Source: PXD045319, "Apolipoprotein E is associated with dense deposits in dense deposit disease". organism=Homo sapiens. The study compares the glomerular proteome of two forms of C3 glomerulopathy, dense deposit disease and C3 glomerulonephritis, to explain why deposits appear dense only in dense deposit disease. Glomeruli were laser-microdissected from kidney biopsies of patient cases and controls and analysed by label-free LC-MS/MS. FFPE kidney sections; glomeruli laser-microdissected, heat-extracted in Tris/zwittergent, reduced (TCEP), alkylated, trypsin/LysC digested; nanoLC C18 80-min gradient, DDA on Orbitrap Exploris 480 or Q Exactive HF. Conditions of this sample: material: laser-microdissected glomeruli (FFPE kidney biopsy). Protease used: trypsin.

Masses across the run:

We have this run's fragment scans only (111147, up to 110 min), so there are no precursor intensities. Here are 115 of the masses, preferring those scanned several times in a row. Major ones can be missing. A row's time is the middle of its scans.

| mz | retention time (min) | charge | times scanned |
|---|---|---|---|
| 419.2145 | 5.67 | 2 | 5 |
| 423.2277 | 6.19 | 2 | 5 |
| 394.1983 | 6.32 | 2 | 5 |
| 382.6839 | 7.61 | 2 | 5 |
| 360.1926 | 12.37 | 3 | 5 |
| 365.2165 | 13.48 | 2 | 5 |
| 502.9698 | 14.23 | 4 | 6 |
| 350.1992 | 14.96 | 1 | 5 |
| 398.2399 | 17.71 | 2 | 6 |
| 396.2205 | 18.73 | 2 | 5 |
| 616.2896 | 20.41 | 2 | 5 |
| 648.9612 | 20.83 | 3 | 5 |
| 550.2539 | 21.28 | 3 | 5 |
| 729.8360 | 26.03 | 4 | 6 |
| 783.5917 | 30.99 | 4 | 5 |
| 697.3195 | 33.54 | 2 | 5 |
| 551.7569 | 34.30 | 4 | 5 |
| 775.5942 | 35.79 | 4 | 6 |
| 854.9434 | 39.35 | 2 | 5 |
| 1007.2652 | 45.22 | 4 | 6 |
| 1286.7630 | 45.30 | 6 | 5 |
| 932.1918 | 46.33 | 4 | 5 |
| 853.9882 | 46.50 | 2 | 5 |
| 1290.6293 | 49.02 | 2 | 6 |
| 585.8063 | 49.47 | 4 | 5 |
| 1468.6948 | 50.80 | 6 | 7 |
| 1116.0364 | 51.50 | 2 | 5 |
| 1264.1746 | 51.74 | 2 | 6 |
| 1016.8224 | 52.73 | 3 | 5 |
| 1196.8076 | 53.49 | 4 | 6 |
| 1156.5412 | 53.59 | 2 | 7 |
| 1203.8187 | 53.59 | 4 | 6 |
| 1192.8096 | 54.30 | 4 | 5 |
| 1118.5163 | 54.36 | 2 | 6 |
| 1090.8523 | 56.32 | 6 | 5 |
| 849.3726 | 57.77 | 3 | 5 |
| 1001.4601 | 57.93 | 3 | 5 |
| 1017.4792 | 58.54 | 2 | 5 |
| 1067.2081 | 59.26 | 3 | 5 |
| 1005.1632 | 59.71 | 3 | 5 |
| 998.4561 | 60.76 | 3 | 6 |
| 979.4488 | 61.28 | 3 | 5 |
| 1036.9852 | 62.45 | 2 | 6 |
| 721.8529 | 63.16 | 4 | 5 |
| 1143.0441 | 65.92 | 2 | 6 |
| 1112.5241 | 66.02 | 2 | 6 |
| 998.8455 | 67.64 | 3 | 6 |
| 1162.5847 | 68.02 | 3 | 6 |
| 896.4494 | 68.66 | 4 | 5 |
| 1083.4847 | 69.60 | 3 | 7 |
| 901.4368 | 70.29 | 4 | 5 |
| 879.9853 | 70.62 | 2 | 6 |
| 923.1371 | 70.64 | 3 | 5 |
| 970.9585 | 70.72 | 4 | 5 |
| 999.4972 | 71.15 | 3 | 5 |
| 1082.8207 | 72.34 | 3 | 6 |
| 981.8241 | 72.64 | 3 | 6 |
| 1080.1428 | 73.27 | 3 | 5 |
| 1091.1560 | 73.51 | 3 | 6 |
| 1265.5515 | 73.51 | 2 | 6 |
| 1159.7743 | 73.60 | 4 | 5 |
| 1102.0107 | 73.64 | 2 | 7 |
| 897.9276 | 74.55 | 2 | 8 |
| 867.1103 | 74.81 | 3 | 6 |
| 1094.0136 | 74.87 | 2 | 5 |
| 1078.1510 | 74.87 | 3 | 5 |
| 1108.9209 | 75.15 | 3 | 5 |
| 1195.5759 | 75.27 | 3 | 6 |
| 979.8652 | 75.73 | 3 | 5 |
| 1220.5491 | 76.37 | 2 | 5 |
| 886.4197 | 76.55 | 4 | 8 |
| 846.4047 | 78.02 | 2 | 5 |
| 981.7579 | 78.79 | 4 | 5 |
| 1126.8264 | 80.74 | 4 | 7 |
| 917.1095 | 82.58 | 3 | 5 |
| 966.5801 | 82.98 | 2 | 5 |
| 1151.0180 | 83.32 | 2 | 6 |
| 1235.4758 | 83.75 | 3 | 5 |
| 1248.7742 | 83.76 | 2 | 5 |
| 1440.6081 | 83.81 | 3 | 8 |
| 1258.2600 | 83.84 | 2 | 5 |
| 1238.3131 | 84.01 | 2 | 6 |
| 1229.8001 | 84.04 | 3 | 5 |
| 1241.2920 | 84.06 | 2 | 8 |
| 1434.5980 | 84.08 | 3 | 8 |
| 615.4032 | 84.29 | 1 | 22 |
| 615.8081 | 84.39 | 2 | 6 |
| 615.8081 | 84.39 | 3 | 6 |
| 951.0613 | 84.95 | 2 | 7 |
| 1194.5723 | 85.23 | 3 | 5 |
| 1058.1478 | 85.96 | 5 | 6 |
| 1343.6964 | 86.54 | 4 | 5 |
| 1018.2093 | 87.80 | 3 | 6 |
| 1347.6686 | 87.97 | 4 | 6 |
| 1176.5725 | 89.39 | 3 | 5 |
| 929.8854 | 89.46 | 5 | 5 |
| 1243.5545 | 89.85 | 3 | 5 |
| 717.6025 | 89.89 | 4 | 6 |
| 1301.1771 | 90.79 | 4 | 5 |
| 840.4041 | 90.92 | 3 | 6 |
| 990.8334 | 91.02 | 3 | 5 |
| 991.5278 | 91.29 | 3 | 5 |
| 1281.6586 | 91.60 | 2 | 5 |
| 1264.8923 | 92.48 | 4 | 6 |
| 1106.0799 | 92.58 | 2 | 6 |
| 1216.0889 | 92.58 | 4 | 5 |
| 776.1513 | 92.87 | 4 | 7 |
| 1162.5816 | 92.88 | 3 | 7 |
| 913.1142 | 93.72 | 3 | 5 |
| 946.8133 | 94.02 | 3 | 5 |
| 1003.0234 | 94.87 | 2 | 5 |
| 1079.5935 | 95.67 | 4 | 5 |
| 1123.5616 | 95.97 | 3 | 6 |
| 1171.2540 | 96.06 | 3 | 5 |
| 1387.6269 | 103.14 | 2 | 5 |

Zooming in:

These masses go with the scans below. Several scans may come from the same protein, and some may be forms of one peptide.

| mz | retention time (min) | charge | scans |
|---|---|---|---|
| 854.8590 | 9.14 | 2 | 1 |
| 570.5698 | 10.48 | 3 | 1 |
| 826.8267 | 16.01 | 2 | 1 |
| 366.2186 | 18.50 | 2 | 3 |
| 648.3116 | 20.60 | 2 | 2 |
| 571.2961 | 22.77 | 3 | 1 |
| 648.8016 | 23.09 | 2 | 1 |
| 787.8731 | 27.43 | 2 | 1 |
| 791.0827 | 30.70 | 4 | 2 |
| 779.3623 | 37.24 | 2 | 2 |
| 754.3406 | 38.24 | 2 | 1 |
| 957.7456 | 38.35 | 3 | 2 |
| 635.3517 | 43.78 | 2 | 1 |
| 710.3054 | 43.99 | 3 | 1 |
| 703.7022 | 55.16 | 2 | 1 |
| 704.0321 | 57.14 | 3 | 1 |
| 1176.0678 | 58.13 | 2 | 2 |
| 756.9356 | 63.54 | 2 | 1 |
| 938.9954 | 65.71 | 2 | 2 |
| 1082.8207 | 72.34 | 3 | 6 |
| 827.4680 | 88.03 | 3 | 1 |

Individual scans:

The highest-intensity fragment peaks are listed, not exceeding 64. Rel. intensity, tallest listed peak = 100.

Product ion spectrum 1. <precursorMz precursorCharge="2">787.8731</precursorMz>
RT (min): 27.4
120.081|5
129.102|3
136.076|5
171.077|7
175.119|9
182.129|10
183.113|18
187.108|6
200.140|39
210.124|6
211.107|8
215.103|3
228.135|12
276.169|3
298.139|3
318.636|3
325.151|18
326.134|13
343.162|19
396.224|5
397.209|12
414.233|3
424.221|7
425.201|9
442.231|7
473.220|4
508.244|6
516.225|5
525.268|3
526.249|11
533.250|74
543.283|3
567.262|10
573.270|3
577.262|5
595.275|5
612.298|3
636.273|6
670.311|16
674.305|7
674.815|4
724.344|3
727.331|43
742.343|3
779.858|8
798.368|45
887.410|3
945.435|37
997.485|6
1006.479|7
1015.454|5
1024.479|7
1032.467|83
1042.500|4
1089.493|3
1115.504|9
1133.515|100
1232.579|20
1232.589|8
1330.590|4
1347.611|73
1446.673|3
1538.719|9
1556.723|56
Candidate: QVDVTSFAGHPC[+57.0215]TR, firm, 99%
Source protein: Agrin (AGRN, O00468)
Annotation: [(175.119, "y1"), (276.169, "y2"), (533.250, "y4"), (670.311, "y5"), (727.331, "y6"), (798.368, "y7"), (945.435, "y8"), (473.220, "y8 2+"), (1032.467, "y9"), (1133.515, "y10"), (567.262, "y10 2+"), (1232.589, "y11"), (1347.611, "y12"), (674.305, "y12 2+"), (1446.673, "y13"), (228.135, "b2"), (343.162, "b3"), (442.231, "b4"), (543.283, "b5"), (1042.500, "b10"), (516.225, "y4-NH3"), (1115.504, "y10-H2O"), (1330.590, "y12-NH3"), (210.124, "b2-H2O"), (211.107, "b2-NH3"), (325.151, "b3-H2O"), (326.134, "b3-NH3"), (424.221, "b4-H2O"), (425.201, "b4-NH3"), (525.268, "b5-H2O"), (526.249, "b5-NH3"), (612.298, "b6-H2O"), (1024.479, "b10-H2O"), (200.140, "a2"), (414.233, "a4"), (187.108, "int. VD-CO"), (215.103, "int. VD"), (120.081, "immonium F")]

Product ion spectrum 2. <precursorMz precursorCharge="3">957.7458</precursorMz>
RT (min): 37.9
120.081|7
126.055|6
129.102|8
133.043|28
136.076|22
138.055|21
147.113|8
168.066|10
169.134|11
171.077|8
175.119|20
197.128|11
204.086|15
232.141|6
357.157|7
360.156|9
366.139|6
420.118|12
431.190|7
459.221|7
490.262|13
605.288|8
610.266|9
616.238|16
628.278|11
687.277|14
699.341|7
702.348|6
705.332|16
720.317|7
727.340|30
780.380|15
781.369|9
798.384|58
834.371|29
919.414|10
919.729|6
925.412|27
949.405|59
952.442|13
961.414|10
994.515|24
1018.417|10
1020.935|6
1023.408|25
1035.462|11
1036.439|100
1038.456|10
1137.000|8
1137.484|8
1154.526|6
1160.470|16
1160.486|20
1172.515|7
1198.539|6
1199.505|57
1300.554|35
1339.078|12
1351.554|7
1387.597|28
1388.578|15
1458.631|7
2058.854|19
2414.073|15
Candidate: SPC[+57.0215]PSVVAPVC[+57.0215]GSDASTYSN[+0.9840]EC[+57.0215]ELQR, firm, 99%
Source protein: Agrin (AGRN, O00468)
Annotation: [(175.119, "y1"), (705.332, "y5"), (834.371, "y6"), (949.405, "y7"), (1036.439, "y8"), (1199.505, "y9"), (1300.554, "y10"), (1387.597, "y11"), (1458.631, "y12"), (628.278, "b6"), (727.340, "b7"), (798.384, "b8"), (994.515, "b10"), (1154.526, "b11"), (1018.417, "y8-H2O"), (610.266, "b6-H2O"), (780.380, "b8-H2O"), (169.134, "int. PV-CO"), (197.128, "int. PV"), (420.118, "int. C[+57.0215]GSD"), (616.238, "int. PVC[+57.0215]GSD"), (133.043, "immonium C(cam)"), (136.076, "immonium Y")]

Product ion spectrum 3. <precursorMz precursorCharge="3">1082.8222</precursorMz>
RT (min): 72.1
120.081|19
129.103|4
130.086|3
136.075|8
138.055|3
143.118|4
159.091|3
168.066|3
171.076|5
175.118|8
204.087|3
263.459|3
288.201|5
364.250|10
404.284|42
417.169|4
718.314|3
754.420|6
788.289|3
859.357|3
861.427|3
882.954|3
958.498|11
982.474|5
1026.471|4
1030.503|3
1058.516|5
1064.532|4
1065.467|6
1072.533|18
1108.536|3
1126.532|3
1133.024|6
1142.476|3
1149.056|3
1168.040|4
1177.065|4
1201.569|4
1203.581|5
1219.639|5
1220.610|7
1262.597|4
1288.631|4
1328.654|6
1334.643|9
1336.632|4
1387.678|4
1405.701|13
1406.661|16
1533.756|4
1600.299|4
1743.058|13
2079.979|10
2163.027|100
Candidate: EGTFC[+57.0215]QTASGQ[+0.9840]DGSGPFLADFNGFSHLELR, tentative, 55%; alternatively EGTFC[+57.0215]QTASGQDGSGPFLADFN[+0.9840]GFSHLELR, speculative, 25%
The fragments leave the site open.
Source protein: Agrin (AGRN, O00468), if the peptide is right
Annotation (first sequence): [(175.118, "y1"), (288.201, "y2"), (754.420, "y6"), (958.498, "y8"), (1072.533, "y9"), (1219.639, "y10"), (1334.643, "y11"), (1405.701, "y12"), (982.474, "y18 2+"), (1133.024, "y21 2+"), (1262.597, "y24 2+"), (1406.661, "y26 2+"), (1387.678, "y12-H2O"), (1168.040, "y22-NH3 2+"), (417.169, "b4-H2O"), (120.081, "immonium F")]

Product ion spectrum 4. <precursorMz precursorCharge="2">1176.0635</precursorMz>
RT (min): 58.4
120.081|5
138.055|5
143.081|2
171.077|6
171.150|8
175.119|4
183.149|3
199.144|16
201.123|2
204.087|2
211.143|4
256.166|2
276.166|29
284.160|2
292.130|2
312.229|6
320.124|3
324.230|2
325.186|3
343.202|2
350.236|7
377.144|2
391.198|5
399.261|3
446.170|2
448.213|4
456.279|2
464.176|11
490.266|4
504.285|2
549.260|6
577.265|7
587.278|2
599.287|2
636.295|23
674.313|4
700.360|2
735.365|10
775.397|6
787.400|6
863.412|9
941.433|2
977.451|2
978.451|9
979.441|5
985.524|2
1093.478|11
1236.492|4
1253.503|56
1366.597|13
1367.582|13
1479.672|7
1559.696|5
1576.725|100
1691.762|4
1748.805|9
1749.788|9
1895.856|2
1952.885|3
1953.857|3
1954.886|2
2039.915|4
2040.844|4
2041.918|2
Candidate: VVISGFGDPLIC[+57.0215]DN[+0.9840]QVSTGDTR, good, 90%; alternatively VVISGFGDPLIC[+57.0215]DNQ[+0.9840]VSTGDTR, speculative, 5%
The fragments leave the site open.
Source protein: Agrin (AGRN, O00468)
Annotation (first sequence): [(175.119, "y1"), (276.166, "y2"), (391.198, "y3"), (448.213, "y4"), (549.260, "y5"), (636.295, "y6"), (735.365, "y7"), (863.412, "y8"), (978.451, "y9"), (1093.478, "y10"), (1253.503, "y11"), (1366.597, "y12"), (1479.672, "y13"), (1576.725, "y14"), (1691.762, "y15"), (1748.805, "y16"), (1895.856, "y17"), (1952.885, "y18"), (2039.915, "y19"), (199.144, "b2"), (312.229, "b3"), (399.261, "b4"), (456.279, "b5"), (775.397, "b8"), (985.524, "b10"), (1236.492, "y11-NH3"), (1559.696, "y14-NH3"), (171.150, "a2"), (183.149, "int. PL-CO"), (201.123, "int. IS"), (211.143, "int. PL"), (292.130, "int. SGF"), (320.124, "int. FGD"), (324.230, "int. PLI"), (377.144, "int. GFGD"), (599.287, "int. PLIC[+57.0215]D"), (120.081, "immonium F")]

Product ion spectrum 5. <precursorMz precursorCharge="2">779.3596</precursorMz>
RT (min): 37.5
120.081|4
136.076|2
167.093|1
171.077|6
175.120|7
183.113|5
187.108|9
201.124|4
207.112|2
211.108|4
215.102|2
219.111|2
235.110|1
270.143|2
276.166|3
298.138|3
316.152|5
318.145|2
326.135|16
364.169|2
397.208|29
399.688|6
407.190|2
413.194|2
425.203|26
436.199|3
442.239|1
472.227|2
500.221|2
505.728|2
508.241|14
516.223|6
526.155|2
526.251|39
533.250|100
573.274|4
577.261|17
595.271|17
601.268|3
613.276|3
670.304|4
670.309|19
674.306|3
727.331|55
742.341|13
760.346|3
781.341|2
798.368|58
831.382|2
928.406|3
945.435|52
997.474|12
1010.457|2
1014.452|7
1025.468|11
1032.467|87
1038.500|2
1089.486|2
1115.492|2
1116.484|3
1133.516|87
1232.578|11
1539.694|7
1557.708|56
Relative to scan 1, this peptide measures about 17.03 Da lighter. Recurring here: that scan's y5, y6, y7, y8, y9, y10, y11 and y12 2+. Shifted by that mass: scan 1's b2 to 211.108, b3 to 326.135, b4 to 425.203, b5 to 526.251, b10 to 1025.468.
Candidate: [-17.0265]-QVDVTSFAGHPC[+57.0215]TR, firm, 99%
Source protein: Agrin (AGRN, O00468)
Annotation: [(175.120, "y1"), (276.166, "y2"), (436.199, "y3"), (533.250, "y4"), (670.309, "y5"), (727.331, "y6"), (798.368, "y7"), (399.688, "y7 2+"), (945.435, "y8"), (1032.467, "y9"), (1133.516, "y10"), (1232.578, "y11"), (674.306, "y12 2+"), (211.108, "b2"), (326.135, "b3"), (425.203, "b4"), (526.251, "b5"), (760.346, "b7"), (831.382, "b8"), (1025.468, "b10"), (516.223, "y4-NH3"), (781.341, "y7-NH3"), (928.406, "y8-NH3"), (1014.452, "y9-H2O"), (1116.484, "y10-NH3"), (407.190, "b4-H2O"), (508.241, "b5-H2O"), (595.271, "b6-H2O"), (742.341, "b7-H2O"), (183.113, "a2"), (298.138, "a3"), (397.208, "a4"), (997.474, "a10"), (1557.708, "prec"), (187.108, "int. VD-CO"), (201.124, "int. VT"), (207.112, "int. SF-CO"), (215.102, "int. VD"), (219.111, "int. FA"), (235.110, "int. SF"), (316.152, "int. DVT"), (413.194, "int. FAGH"), (120.081, "immonium F")]

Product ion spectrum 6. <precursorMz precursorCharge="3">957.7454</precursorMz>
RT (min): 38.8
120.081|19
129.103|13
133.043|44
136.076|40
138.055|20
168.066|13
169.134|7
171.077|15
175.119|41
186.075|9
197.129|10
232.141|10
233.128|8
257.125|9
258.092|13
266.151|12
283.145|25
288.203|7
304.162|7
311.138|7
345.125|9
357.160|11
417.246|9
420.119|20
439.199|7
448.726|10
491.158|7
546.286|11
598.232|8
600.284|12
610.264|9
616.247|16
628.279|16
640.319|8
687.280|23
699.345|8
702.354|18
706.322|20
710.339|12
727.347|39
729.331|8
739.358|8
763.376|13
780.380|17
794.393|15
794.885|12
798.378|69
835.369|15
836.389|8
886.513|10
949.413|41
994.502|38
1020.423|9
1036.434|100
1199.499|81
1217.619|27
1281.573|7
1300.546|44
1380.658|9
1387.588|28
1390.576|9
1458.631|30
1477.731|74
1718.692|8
The same precursor as scan 2. A modification may sit on another residue here, which would move the fragments between the two sites. Recurring here: that scan's b10, y1, y7, y8, y9, y10, y11 and y12.
Candidate: SPC[+57.0215]PSVVAPVC[+57.0215]GSDASTYSNEC[+57.0215]ELQ[+0.9840]R, firm, 99%
Source protein: Agrin (AGRN, O00468)
Annotation: [(175.119, "y1"), (304.162, "y2"), (417.246, "y3"), (546.286, "y4"), (706.322, "y5"), (835.369, "y6"), (949.413, "y7"), (1036.434, "y8"), (1199.499, "y9"), (1300.546, "y10"), (1387.588, "y11"), (1458.631, "y12"), (345.125, "b3"), (628.279, "b6"), (727.347, "b7"), (798.378, "b8"), (994.502, "b10"), (610.264, "b6-H2O"), (780.380, "b8-H2O"), (600.284, "a6"), (169.134, "int. PV-CO"), (197.129, "int. PV"), (258.092, "int. PC[+57.0215]"), (357.160, "int. PVC[+57.0215]"), (420.119, "int. C[+57.0215]GSD"), (491.158, "int. SNEC[+57.0215]"), (133.043, "immonium C(cam)"), (136.076, "immonium Y")]

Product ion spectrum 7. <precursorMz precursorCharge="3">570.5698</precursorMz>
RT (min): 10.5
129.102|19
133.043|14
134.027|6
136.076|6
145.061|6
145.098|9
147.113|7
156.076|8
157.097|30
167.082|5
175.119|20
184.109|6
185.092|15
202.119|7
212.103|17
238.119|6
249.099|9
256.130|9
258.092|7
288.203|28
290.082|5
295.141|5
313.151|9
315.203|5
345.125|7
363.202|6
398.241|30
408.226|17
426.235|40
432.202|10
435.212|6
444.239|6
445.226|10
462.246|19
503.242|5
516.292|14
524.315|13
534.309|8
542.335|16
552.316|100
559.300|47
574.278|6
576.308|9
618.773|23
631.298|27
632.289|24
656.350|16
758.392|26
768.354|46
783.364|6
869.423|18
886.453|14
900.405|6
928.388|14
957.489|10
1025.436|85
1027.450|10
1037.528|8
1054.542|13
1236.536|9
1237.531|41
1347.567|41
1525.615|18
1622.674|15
Candidate: SPC[+57.0215]Q[+0.9840]PNPC[+57.0215]HGAAPC[+57.0215]R, good, 95%
Source protein: Agrin (AGRN, O00468)
Annotation: [(175.119, "y1"), (432.202, "y3"), (503.242, "y4"), (574.278, "y5"), (631.298, "y6"), (768.354, "y7"), (928.388, "y8"), (1025.436, "y9"), (1236.536, "y11"), (618.773, "y11 2+"), (1525.615, "y13"), (1622.674, "y14"), (185.092, "b2"), (345.125, "b3"), (167.082, "b2-H2O"), (157.097, "a2"), (133.043, "immonium C(cam)")]

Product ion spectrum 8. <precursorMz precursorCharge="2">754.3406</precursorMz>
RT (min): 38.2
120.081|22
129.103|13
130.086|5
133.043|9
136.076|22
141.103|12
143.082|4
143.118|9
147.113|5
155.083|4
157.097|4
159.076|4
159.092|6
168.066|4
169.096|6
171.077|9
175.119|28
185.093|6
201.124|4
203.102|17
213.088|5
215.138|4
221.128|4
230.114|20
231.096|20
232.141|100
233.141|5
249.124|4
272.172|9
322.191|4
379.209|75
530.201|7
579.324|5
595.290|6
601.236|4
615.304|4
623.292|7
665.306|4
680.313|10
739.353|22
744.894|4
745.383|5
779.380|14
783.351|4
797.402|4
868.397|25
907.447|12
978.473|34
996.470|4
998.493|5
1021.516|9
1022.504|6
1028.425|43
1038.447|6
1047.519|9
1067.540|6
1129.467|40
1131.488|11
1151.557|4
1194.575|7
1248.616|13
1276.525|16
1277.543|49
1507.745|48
Candidate: LWADHGVQAC[+47.9847]FGR, good, 90%
Source protein: Guanine nucleotide-binding protein G(i) subunit alpha-2 (GNAI2, P04899)
Annotation: [(175.119, "y1"), (232.141, "y2"), (379.209, "y3"), (530.201, "y4"), (601.236, "y5"), (623.292, "b5"), (680.313, "b6"), (779.380, "b7"), (907.447, "b8"), (978.473, "b9"), (1129.467, "b10"), (1276.525, "b11"), (272.172, "a2"), (129.103, "int. GV-CO"), (157.097, "int. GV"), (120.081, "immonium F"), (159.092, "immonium W")]

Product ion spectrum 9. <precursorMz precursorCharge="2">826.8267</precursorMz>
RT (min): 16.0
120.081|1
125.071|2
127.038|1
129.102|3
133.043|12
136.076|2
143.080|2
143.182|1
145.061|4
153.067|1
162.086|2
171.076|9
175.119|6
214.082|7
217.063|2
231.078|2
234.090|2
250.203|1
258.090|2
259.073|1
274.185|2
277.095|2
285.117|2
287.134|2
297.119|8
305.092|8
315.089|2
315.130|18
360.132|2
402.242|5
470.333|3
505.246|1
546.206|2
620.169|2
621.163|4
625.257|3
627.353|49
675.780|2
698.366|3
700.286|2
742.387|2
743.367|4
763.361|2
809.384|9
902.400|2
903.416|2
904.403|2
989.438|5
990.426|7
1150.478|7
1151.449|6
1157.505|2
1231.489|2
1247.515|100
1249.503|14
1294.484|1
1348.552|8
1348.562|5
Candidate: not identified

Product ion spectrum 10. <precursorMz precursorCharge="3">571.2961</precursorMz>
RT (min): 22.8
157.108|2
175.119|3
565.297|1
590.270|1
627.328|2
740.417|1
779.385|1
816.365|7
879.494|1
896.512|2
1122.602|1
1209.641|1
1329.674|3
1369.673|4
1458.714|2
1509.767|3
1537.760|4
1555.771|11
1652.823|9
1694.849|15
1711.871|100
Candidate: RPEMLLRPESC[+57.0215]PAR, firm, 99%
Source protein: Agrin (AGRN, O00468)
Annotation: [(175.119, "y1"), (590.270, "y5"), (816.365, "y7"), (1329.674, "y11"), (1458.714, "y12"), (1555.771, "y13"), (627.328, "b5"), (740.417, "b6"), (896.512, "b7"), (1122.602, "b9"), (1209.641, "b10"), (1369.673, "b11"), (1537.760, "b13"), (157.108, "y1-H2O"), (879.494, "b7-NH3"), (1509.767, "a13"), (565.297, "prec-H2O 3+"), (1711.871, "prec")]

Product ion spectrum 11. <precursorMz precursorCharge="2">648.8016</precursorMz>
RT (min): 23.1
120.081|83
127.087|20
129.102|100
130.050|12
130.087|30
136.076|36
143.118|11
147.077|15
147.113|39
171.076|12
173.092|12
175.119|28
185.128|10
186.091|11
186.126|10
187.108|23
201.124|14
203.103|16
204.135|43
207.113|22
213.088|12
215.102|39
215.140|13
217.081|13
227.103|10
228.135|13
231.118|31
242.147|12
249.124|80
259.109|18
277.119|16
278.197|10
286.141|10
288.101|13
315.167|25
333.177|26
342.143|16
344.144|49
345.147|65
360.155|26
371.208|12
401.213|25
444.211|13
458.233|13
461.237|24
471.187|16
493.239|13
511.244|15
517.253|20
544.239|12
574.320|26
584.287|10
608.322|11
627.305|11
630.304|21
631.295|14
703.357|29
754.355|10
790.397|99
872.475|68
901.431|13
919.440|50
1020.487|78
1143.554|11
Candidate: EFTESQ[+0.9840]LQEGK, firm, 99%
Source protein: Transgelin (TAGLN, Q01995)
Annotation: [(147.113, "y1"), (204.135, "y2"), (333.177, "y3"), (461.237, "y4"), (574.320, "y5"), (703.357, "y6"), (790.397, "y7"), (919.440, "y8"), (1020.487, "y9"), (584.287, "y10 2+"), (277.119, "b2"), (129.102, "y1-H2O"), (130.087, "y1-NH3"), (186.126, "y2-H2O"), (187.108, "y2-NH3"), (315.167, "y3-H2O"), (444.211, "y4-NH3"), (901.431, "y8-H2O"), (259.109, "b2-H2O"), (360.155, "b3-H2O"), (249.124, "a2"), (217.081, "int. ES"), (120.081, "immonium F")]

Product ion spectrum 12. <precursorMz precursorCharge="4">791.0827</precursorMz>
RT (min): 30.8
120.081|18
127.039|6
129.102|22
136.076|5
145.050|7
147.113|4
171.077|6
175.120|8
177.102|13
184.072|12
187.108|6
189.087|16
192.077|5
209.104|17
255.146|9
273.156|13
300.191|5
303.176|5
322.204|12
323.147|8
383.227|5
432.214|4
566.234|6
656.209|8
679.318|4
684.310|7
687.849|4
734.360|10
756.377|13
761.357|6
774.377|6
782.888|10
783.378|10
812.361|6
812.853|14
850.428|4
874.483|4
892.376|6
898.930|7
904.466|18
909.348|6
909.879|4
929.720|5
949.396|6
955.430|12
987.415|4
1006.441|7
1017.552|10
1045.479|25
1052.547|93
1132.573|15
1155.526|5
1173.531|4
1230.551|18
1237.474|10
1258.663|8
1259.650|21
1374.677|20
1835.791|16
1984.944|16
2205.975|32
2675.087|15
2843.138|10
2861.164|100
Candidate: GSGVGEC[+57.0215]GDHPC[+57.0215]LPNPC[+57.0215]HGGAPC[+57.0215]QN[+0.9840]LEAGR, tentative, 55%; alternatively GSGVGEC[+57.0215]GDHPC[+57.0215]LPNPC[+57.0215]HGGAPC[+57.0215]Q[+0.9840]NLEAGR, tentative, 45%
The fragments leave the site open.
Source protein: Agrin (AGRN, O00468)
Annotation (first sequence): [(175.120, "y1"), (303.176, "y3"), (432.214, "y4"), (273.156, "y5 2+"), (1045.479, "y9"), (1173.531, "y11"), (1230.551, "y12"), (684.310, "y13 2+"), (812.853, "y15 2+"), (1835.791, "y17"), (2205.975, "y20"), (2675.087, "y24"), (892.376, "y24 3+"), (2861.164, "y26"), (987.415, "y27 3+"), (1006.441, "y28 3+"), (1155.526, "y11-H2O"), (909.879, "y17-NH3 2+"), (2843.138, "y26-H2O"), (184.072, "b3-H2O"), (323.147, "int. HGGA")]

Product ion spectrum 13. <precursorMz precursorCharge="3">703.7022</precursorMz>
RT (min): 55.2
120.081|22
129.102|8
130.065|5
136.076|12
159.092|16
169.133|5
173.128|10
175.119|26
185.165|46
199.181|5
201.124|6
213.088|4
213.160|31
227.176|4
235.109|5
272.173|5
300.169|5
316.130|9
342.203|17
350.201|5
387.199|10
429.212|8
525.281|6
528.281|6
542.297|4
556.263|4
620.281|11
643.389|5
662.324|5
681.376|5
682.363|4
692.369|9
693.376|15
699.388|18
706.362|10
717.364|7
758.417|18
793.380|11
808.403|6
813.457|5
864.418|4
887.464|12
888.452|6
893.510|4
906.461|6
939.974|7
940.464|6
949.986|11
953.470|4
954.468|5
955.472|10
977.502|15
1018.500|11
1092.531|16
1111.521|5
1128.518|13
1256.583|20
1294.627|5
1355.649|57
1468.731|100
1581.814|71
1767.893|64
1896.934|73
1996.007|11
Candidate: LVEWIIVQC[+57.0215]GPDVGRPDR, firm, 99%
Source protein: Transgelin (TAGLN, Q01995)
Annotation: [(175.119, "y1"), (387.199, "y3"), (699.388, "y6"), (350.201, "y6 2+"), (1128.518, "y10"), (1256.583, "y11"), (1355.649, "y12"), (1468.731, "y13"), (1581.814, "y14"), (1767.893, "y15"), (1896.934, "y16"), (1996.007, "y17"), (213.160, "b2"), (342.203, "b3"), (528.281, "b4"), (681.376, "y6-H2O"), (682.363, "y6-NH3"), (620.281, "y11-NH3 2+"), (939.974, "y16-H2O 2+"), (940.464, "y16-NH3 2+"), (185.165, "a2"), (199.181, "int. II-CO"), (213.088, "int. PD"), (227.176, "int. II"), (300.169, "int. WI"), (316.130, "int. EW"), (429.212, "int. EWI"), (525.281, "int. PDVGR"), (542.297, "int. EWII"), (159.092, "immonium W")]

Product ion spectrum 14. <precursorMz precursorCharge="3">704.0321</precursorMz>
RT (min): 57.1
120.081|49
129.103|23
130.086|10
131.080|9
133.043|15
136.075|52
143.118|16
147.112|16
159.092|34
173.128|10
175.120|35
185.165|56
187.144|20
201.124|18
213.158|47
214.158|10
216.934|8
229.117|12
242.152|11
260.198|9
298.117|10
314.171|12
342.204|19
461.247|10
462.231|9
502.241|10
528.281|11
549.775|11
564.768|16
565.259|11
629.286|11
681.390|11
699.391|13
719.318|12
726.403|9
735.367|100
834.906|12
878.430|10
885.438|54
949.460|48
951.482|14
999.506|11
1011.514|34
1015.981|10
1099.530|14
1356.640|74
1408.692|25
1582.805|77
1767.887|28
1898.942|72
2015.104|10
Against scan 13, the neutral mass is about 0.99 Da heavier. Recurring here: that scan's b2, b3, b4, y1 and y6. Moved by the same mass: that scan's y12 to 1356.640, y14 to 1582.805.
Candidate: LVEWIIVQ[+0.9840]C[+57.0215]GPDVGRPDR, firm, 98%
Source protein: Transgelin (TAGLN, Q01995)
Annotation: [(175.120, "y1"), (699.391, "y6"), (564.768, "y10 2+"), (629.286, "y11 2+"), (1356.640, "y12"), (735.367, "y13 2+"), (1582.805, "y14"), (949.460, "y16 2+"), (213.158, "b2"), (342.204, "b3"), (528.281, "b4"), (681.390, "y6-H2O"), (951.482, "y9-NH3"), (185.165, "a2"), (201.124, "int. VE-CO"), (229.117, "int. VE"), (133.043, "immonium C(cam)"), (159.092, "immonium W")]

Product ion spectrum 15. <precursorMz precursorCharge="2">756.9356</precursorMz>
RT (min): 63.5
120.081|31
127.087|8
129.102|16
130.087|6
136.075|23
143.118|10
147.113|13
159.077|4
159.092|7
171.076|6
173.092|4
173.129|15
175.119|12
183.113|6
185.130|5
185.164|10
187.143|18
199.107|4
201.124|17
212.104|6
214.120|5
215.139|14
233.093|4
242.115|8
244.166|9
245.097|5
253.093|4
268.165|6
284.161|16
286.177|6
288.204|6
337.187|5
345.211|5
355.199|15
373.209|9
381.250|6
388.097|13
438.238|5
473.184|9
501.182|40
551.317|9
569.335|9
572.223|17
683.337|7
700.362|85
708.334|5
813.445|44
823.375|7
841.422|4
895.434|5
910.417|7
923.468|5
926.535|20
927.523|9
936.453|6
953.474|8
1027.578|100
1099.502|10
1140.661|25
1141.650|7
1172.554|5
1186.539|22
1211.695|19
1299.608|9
Candidate: LSTAITLLPLEEGR, firm, 99%
Source protein: Pleckstrin homology-like domain family B member 1 (PHLDB1, Q86UU1)
Annotation: [(175.119, "y1"), (700.362, "y6"), (813.445, "y7"), (926.535, "y8"), (1027.578, "y9"), (1140.661, "y10"), (1211.695, "y11"), (201.124, "b2"), (373.209, "b4"), (683.337, "y6-NH3"), (183.113, "b2-H2O"), (284.161, "b3-H2O"), (355.199, "b4-H2O"), (569.335, "b6-H2O"), (173.129, "a2"), (345.211, "a4"), (173.092, "int. TA"), (185.130, "int. AI"), (187.143, "int. IT-CO"), (215.139, "int. IT"), (268.165, "int. TAI-H2O"), (286.177, "int. TAI")]

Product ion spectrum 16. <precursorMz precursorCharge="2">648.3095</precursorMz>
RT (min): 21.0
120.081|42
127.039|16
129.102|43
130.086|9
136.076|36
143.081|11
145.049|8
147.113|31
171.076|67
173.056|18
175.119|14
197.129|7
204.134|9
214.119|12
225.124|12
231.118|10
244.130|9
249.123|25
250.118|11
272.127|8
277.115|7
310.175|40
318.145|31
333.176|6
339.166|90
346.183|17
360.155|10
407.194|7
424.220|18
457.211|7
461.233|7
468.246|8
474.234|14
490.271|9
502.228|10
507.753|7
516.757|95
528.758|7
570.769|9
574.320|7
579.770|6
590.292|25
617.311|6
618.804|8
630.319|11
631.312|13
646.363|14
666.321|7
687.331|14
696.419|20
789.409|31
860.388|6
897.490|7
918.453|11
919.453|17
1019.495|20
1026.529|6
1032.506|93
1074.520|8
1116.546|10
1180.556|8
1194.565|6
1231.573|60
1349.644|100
Against scan 11, the neutral mass is about 0.98 Da lighter. The peaks in common include scan 11's b2, y1, y2, y3, y4 and y5. Moved by the same mass: scan 11's y7 to 789.409, y8 to 918.453, y9 to 1019.495.
Candidate: EFTESQLQEGK, firm, 99%
Source protein: Transgelin (TAGLN, Q01995)
Annotation: [(147.113, "y1"), (204.134, "y2"), (333.176, "y3"), (461.233, "y4"), (574.320, "y5"), (789.409, "y7"), (918.453, "y8"), (1019.495, "y9"), (277.115, "b2"), (129.102, "y1-H2O"), (130.086, "y1-NH3"), (360.155, "b3-H2O"), (249.123, "a2"), (120.081, "immonium F")]

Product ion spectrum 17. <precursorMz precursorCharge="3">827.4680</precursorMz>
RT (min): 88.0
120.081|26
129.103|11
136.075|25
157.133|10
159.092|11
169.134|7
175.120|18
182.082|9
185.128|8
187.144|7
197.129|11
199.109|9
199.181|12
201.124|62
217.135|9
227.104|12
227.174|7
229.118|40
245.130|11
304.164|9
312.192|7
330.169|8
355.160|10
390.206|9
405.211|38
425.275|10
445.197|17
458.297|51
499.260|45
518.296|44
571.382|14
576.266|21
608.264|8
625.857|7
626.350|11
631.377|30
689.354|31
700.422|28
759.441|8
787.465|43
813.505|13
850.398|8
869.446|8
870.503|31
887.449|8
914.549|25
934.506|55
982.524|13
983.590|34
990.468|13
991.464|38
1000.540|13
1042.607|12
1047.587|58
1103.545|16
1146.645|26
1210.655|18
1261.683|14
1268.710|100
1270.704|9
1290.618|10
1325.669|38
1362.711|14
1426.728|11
Candidate: unknown

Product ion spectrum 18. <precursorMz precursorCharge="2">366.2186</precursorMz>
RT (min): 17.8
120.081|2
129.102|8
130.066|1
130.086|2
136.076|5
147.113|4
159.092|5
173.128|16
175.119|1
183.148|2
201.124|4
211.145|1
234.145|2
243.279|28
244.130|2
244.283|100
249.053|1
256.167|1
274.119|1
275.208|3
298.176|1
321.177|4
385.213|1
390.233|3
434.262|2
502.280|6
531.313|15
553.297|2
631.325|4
Candidate: SLPLSSK, firm, 98%
Source protein: Integrin beta-5 (ITGB5, P18084)
Annotation: [(147.113, "y1"), (234.145, "y2"), (321.177, "y3"), (434.262, "y4"), (531.313, "y5"), (201.124, "b2"), (298.176, "b3"), (129.102, "y1-H2O"), (130.086, "y1-NH3"), (173.128, "a2")]

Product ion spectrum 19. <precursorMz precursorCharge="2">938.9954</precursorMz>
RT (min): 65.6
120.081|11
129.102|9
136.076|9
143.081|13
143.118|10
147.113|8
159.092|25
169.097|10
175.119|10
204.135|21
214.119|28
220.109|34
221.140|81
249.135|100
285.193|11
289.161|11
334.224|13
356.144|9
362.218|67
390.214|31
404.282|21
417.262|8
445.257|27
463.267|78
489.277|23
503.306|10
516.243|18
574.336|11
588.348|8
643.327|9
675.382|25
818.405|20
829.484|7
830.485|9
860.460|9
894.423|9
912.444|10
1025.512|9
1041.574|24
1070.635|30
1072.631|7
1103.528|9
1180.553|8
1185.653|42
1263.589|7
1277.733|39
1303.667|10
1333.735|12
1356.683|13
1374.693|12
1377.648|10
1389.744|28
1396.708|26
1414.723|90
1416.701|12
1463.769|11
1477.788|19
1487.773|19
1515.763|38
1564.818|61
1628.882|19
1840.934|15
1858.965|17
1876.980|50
Candidate: no confident match

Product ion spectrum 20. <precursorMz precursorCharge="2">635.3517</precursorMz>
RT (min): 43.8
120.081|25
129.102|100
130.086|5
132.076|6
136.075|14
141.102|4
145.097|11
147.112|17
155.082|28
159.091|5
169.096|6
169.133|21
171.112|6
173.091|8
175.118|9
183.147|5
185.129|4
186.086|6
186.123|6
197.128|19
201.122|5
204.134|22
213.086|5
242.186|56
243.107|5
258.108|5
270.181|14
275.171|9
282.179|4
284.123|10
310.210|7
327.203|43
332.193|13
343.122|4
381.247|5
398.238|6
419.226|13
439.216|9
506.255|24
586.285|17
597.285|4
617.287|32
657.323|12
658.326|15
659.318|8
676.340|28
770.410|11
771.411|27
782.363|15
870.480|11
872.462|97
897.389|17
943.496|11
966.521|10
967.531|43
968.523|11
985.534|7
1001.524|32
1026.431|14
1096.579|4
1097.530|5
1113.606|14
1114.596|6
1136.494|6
Candidate: [+57.0215]-VLGAPVPAFEGR, good, 90%
Source protein: Agrin (AGRN, O00468)
Annotation: [(175.118, "y1"), (676.340, "y6"), (872.462, "y8"), (943.496, "y9"), (1113.606, "y11"), (270.181, "b2"), (327.203, "b3"), (398.238, "b4"), (658.326, "y6-H2O"), (659.318, "y6-NH3"), (1096.579, "y11-NH3"), (129.102, "a1"), (242.186, "a2"), (141.102, "int. AP-CO"), (169.096, "int. AP"), (169.133, "int. PV-CO"), (171.112, "int. LG"), (197.128, "int. PV"), (120.081, "immonium F")]

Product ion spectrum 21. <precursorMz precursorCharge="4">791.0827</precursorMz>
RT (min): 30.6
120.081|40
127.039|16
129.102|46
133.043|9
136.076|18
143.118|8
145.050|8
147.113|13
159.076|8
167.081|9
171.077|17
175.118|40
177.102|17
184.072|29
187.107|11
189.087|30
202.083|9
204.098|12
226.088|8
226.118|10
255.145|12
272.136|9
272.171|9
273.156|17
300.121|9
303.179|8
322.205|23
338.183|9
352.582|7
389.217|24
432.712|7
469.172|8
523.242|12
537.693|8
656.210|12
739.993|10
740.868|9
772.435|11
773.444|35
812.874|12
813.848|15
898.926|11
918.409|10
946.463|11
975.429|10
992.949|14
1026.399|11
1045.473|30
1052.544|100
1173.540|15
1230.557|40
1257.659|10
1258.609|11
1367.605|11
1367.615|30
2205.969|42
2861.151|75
Candidate: GSGVGEC[+57.0215]GDHPC[+57.0215]LPNPC[+57.0215]HGGAPC[+57.0215]QN[+0.9840]LEAGR, tentative, 50%; alternatively GSGVGEC[+57.0215]GDHPC[+57.0215]LPNPC[+57.0215]HGGAPC[+57.0215]Q[+0.9840]NLEAGR, tentative, 40%
The fragments leave the site open.
Source protein: Agrin (AGRN, O00468)
Annotation (first sequence): [(175.118, "y1"), (303.179, "y3"), (273.156, "y5 2+"), (1045.473, "y9"), (523.242, "y9 2+"), (1173.540, "y11"), (1230.557, "y12"), (1367.615, "y13"), (918.409, "y17 2+"), (2205.969, "y20"), (2861.151, "y26"), (202.083, "b3"), (184.072, "b3-H2O"), (226.118, "int. GAP"), (133.043, "immonium C(cam)")]

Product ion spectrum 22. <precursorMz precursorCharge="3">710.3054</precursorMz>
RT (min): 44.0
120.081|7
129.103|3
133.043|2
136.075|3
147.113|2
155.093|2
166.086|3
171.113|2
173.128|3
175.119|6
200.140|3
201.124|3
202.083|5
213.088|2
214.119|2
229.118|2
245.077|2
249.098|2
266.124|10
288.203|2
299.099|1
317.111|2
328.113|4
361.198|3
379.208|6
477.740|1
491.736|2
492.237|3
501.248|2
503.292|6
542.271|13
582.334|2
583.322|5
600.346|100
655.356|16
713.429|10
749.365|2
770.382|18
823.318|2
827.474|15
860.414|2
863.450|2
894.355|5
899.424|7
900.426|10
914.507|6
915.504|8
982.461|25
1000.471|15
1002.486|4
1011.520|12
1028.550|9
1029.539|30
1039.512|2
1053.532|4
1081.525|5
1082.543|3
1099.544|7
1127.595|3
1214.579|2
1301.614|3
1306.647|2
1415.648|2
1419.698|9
Candidate: HQGPC[+57.0215]DQAPSPC[+57.0215]LGVQC[+57.0215]AF, tentative, 60%
Source protein: Agrin (AGRN, O00468), if the peptide is right
Annotation: [(166.086, "y1"), (266.124, "b2"), (823.318, "b7"), (894.355, "b8"), (249.098, "b2-NH3"), (120.081, "immonium F"), (133.043, "immonium C(cam)")]

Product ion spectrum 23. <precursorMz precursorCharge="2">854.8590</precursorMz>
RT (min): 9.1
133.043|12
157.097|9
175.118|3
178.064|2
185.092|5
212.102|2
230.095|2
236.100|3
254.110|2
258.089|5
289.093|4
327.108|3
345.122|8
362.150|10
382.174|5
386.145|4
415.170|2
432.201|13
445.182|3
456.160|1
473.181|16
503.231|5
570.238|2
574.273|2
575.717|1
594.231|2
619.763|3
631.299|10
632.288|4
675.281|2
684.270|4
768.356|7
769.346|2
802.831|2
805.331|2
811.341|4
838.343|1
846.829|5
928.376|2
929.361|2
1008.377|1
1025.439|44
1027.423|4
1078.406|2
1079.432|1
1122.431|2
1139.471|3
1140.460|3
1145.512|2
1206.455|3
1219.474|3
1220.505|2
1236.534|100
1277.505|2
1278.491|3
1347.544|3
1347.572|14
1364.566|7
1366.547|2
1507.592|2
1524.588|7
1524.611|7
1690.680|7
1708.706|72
Relative to scan 7, the neutral mass is about 0.98 Da lighter. Shared peaks include scan 7's y3, y4, y5, y6, y7, y8, y9 and y11. Moved by the same mass: scan 7's y13 to 1524.611.
Candidate: SPC[+57.0215]QPNPC[+57.0215]HGAAPC[+57.0215]R, firm, 99%
Source protein: Agrin (AGRN, O00468)
Annotation: [(175.118, "y1"), (432.201, "y3"), (503.231, "y4"), (574.273, "y5"), (631.299, "y6"), (768.356, "y7"), (928.376, "y8"), (1025.439, "y9"), (1139.471, "y10"), (1236.534, "y11"), (1524.611, "y13"), (811.341, "y14 2+"), (185.092, "b2"), (345.122, "b3"), (473.181, "b4"), (570.238, "b5"), (684.270, "b6"), (1078.406, "b9"), (1206.455, "b11"), (1277.505, "b12"), (415.170, "y3-NH3"), (1347.572, "y12-NH3"), (1507.592, "y13-NH3"), (802.831, "y14-NH3 2+"), (327.108, "b3-H2O"), (456.160, "b4-NH3"), (157.097, "a2"), (445.182, "a4"), (1708.706, "prec"), (212.102, "int. PN"), (230.095, "int. PC[+57.0215]-CO"), (258.089, "int. PC[+57.0215]"), (289.093, "int. C[+57.0215]Q"), (386.145, "int. PC[+57.0215]Q"), (133.043, "immonium C(cam)")]

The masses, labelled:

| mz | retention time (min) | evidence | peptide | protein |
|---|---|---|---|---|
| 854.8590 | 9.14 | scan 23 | SPC[+57.0215]QPNPC[+57.0215]HGAAPC[+57.0215]R | AGRN |
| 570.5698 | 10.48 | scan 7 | SPC[+57.0215]Q[+0.9840]PNPC[+57.0215]HGAAPC[+57.0215]R | AGRN |
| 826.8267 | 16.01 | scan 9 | not assigned | - |
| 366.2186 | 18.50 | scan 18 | SLPLSSK | ITGB5 |
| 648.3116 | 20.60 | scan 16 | EFTESQLQEGK | TAGLN |
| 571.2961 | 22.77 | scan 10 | RPEMLLRPESC[+57.0215]PAR | AGRN |
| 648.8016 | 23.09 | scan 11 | EFTESQ[+0.9840]LQEGK | TAGLN |
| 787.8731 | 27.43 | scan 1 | QVDVTSFAGHPC[+57.0215]TR | AGRN |
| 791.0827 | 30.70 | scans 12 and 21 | GSGVGEC[+57.0215]GDHPC[+57.0215]LPNPC[+57.0215]HGGAPC[+57.0215]QN[+0.9840]LEAGR (site uncertain) | AGRN |
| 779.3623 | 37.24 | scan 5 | [-17.0265]-QVDVTSFAGHPC[+57.0215]TR | AGRN |
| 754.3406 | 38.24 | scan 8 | LWADHGVQAC[+47.9847]FGR | GNAI2 |
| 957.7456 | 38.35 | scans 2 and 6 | SPC[+57.0215]PSVVAPVC[+57.0215]GSDASTYSNEC[+57.0215]ELQ[+0.9840]R | AGRN |
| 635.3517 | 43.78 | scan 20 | [+57.0215]-VLGAPVPAFEGR | AGRN |
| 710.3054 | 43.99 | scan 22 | HQGPC[+57.0215]DQAPSPC[+57.0215]LGVQC[+57.0215]AF (uncertain) | AGRN, if the peptide is right |
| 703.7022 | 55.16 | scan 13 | LVEWIIVQC[+57.0215]GPDVGRPDR | TAGLN |
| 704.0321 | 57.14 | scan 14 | LVEWIIVQ[+0.9840]C[+57.0215]GPDVGRPDR | TAGLN |
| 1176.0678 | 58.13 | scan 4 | VVISGFGDPLIC[+57.0215]DN[+0.9840]QVSTGDTR (site uncertain) | AGRN |
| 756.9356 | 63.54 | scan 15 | LSTAITLLPLEEGR | PHLDB1 |
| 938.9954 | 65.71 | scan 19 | not assigned | - |
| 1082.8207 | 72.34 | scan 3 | EGTFC[+57.0215]QTASGQ[+0.9840]DGSGPFLADFNGFSHLELR (uncertain) | AGRN, if the peptide is right |
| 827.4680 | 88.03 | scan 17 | not assigned | - |

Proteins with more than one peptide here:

- Scans 1, 2, 4, 5, 6, 7, 10, 12, 20, 21 and 23: 7 peptides of Agrin (AGRN, O00468). These scans cover residues 92-113, 200-225, 339-352, 1369-1380, 1542-1571, 1590-1604 and 1811-1824 of its 2068 residues. Scans 3 and 22 may belong here too.
- Scans 11, 13, 14 and 16: 2 peptides of Transgelin (TAGLN, Q01995). These scans cover residues 30-47 and 162-172 of its 201 residues.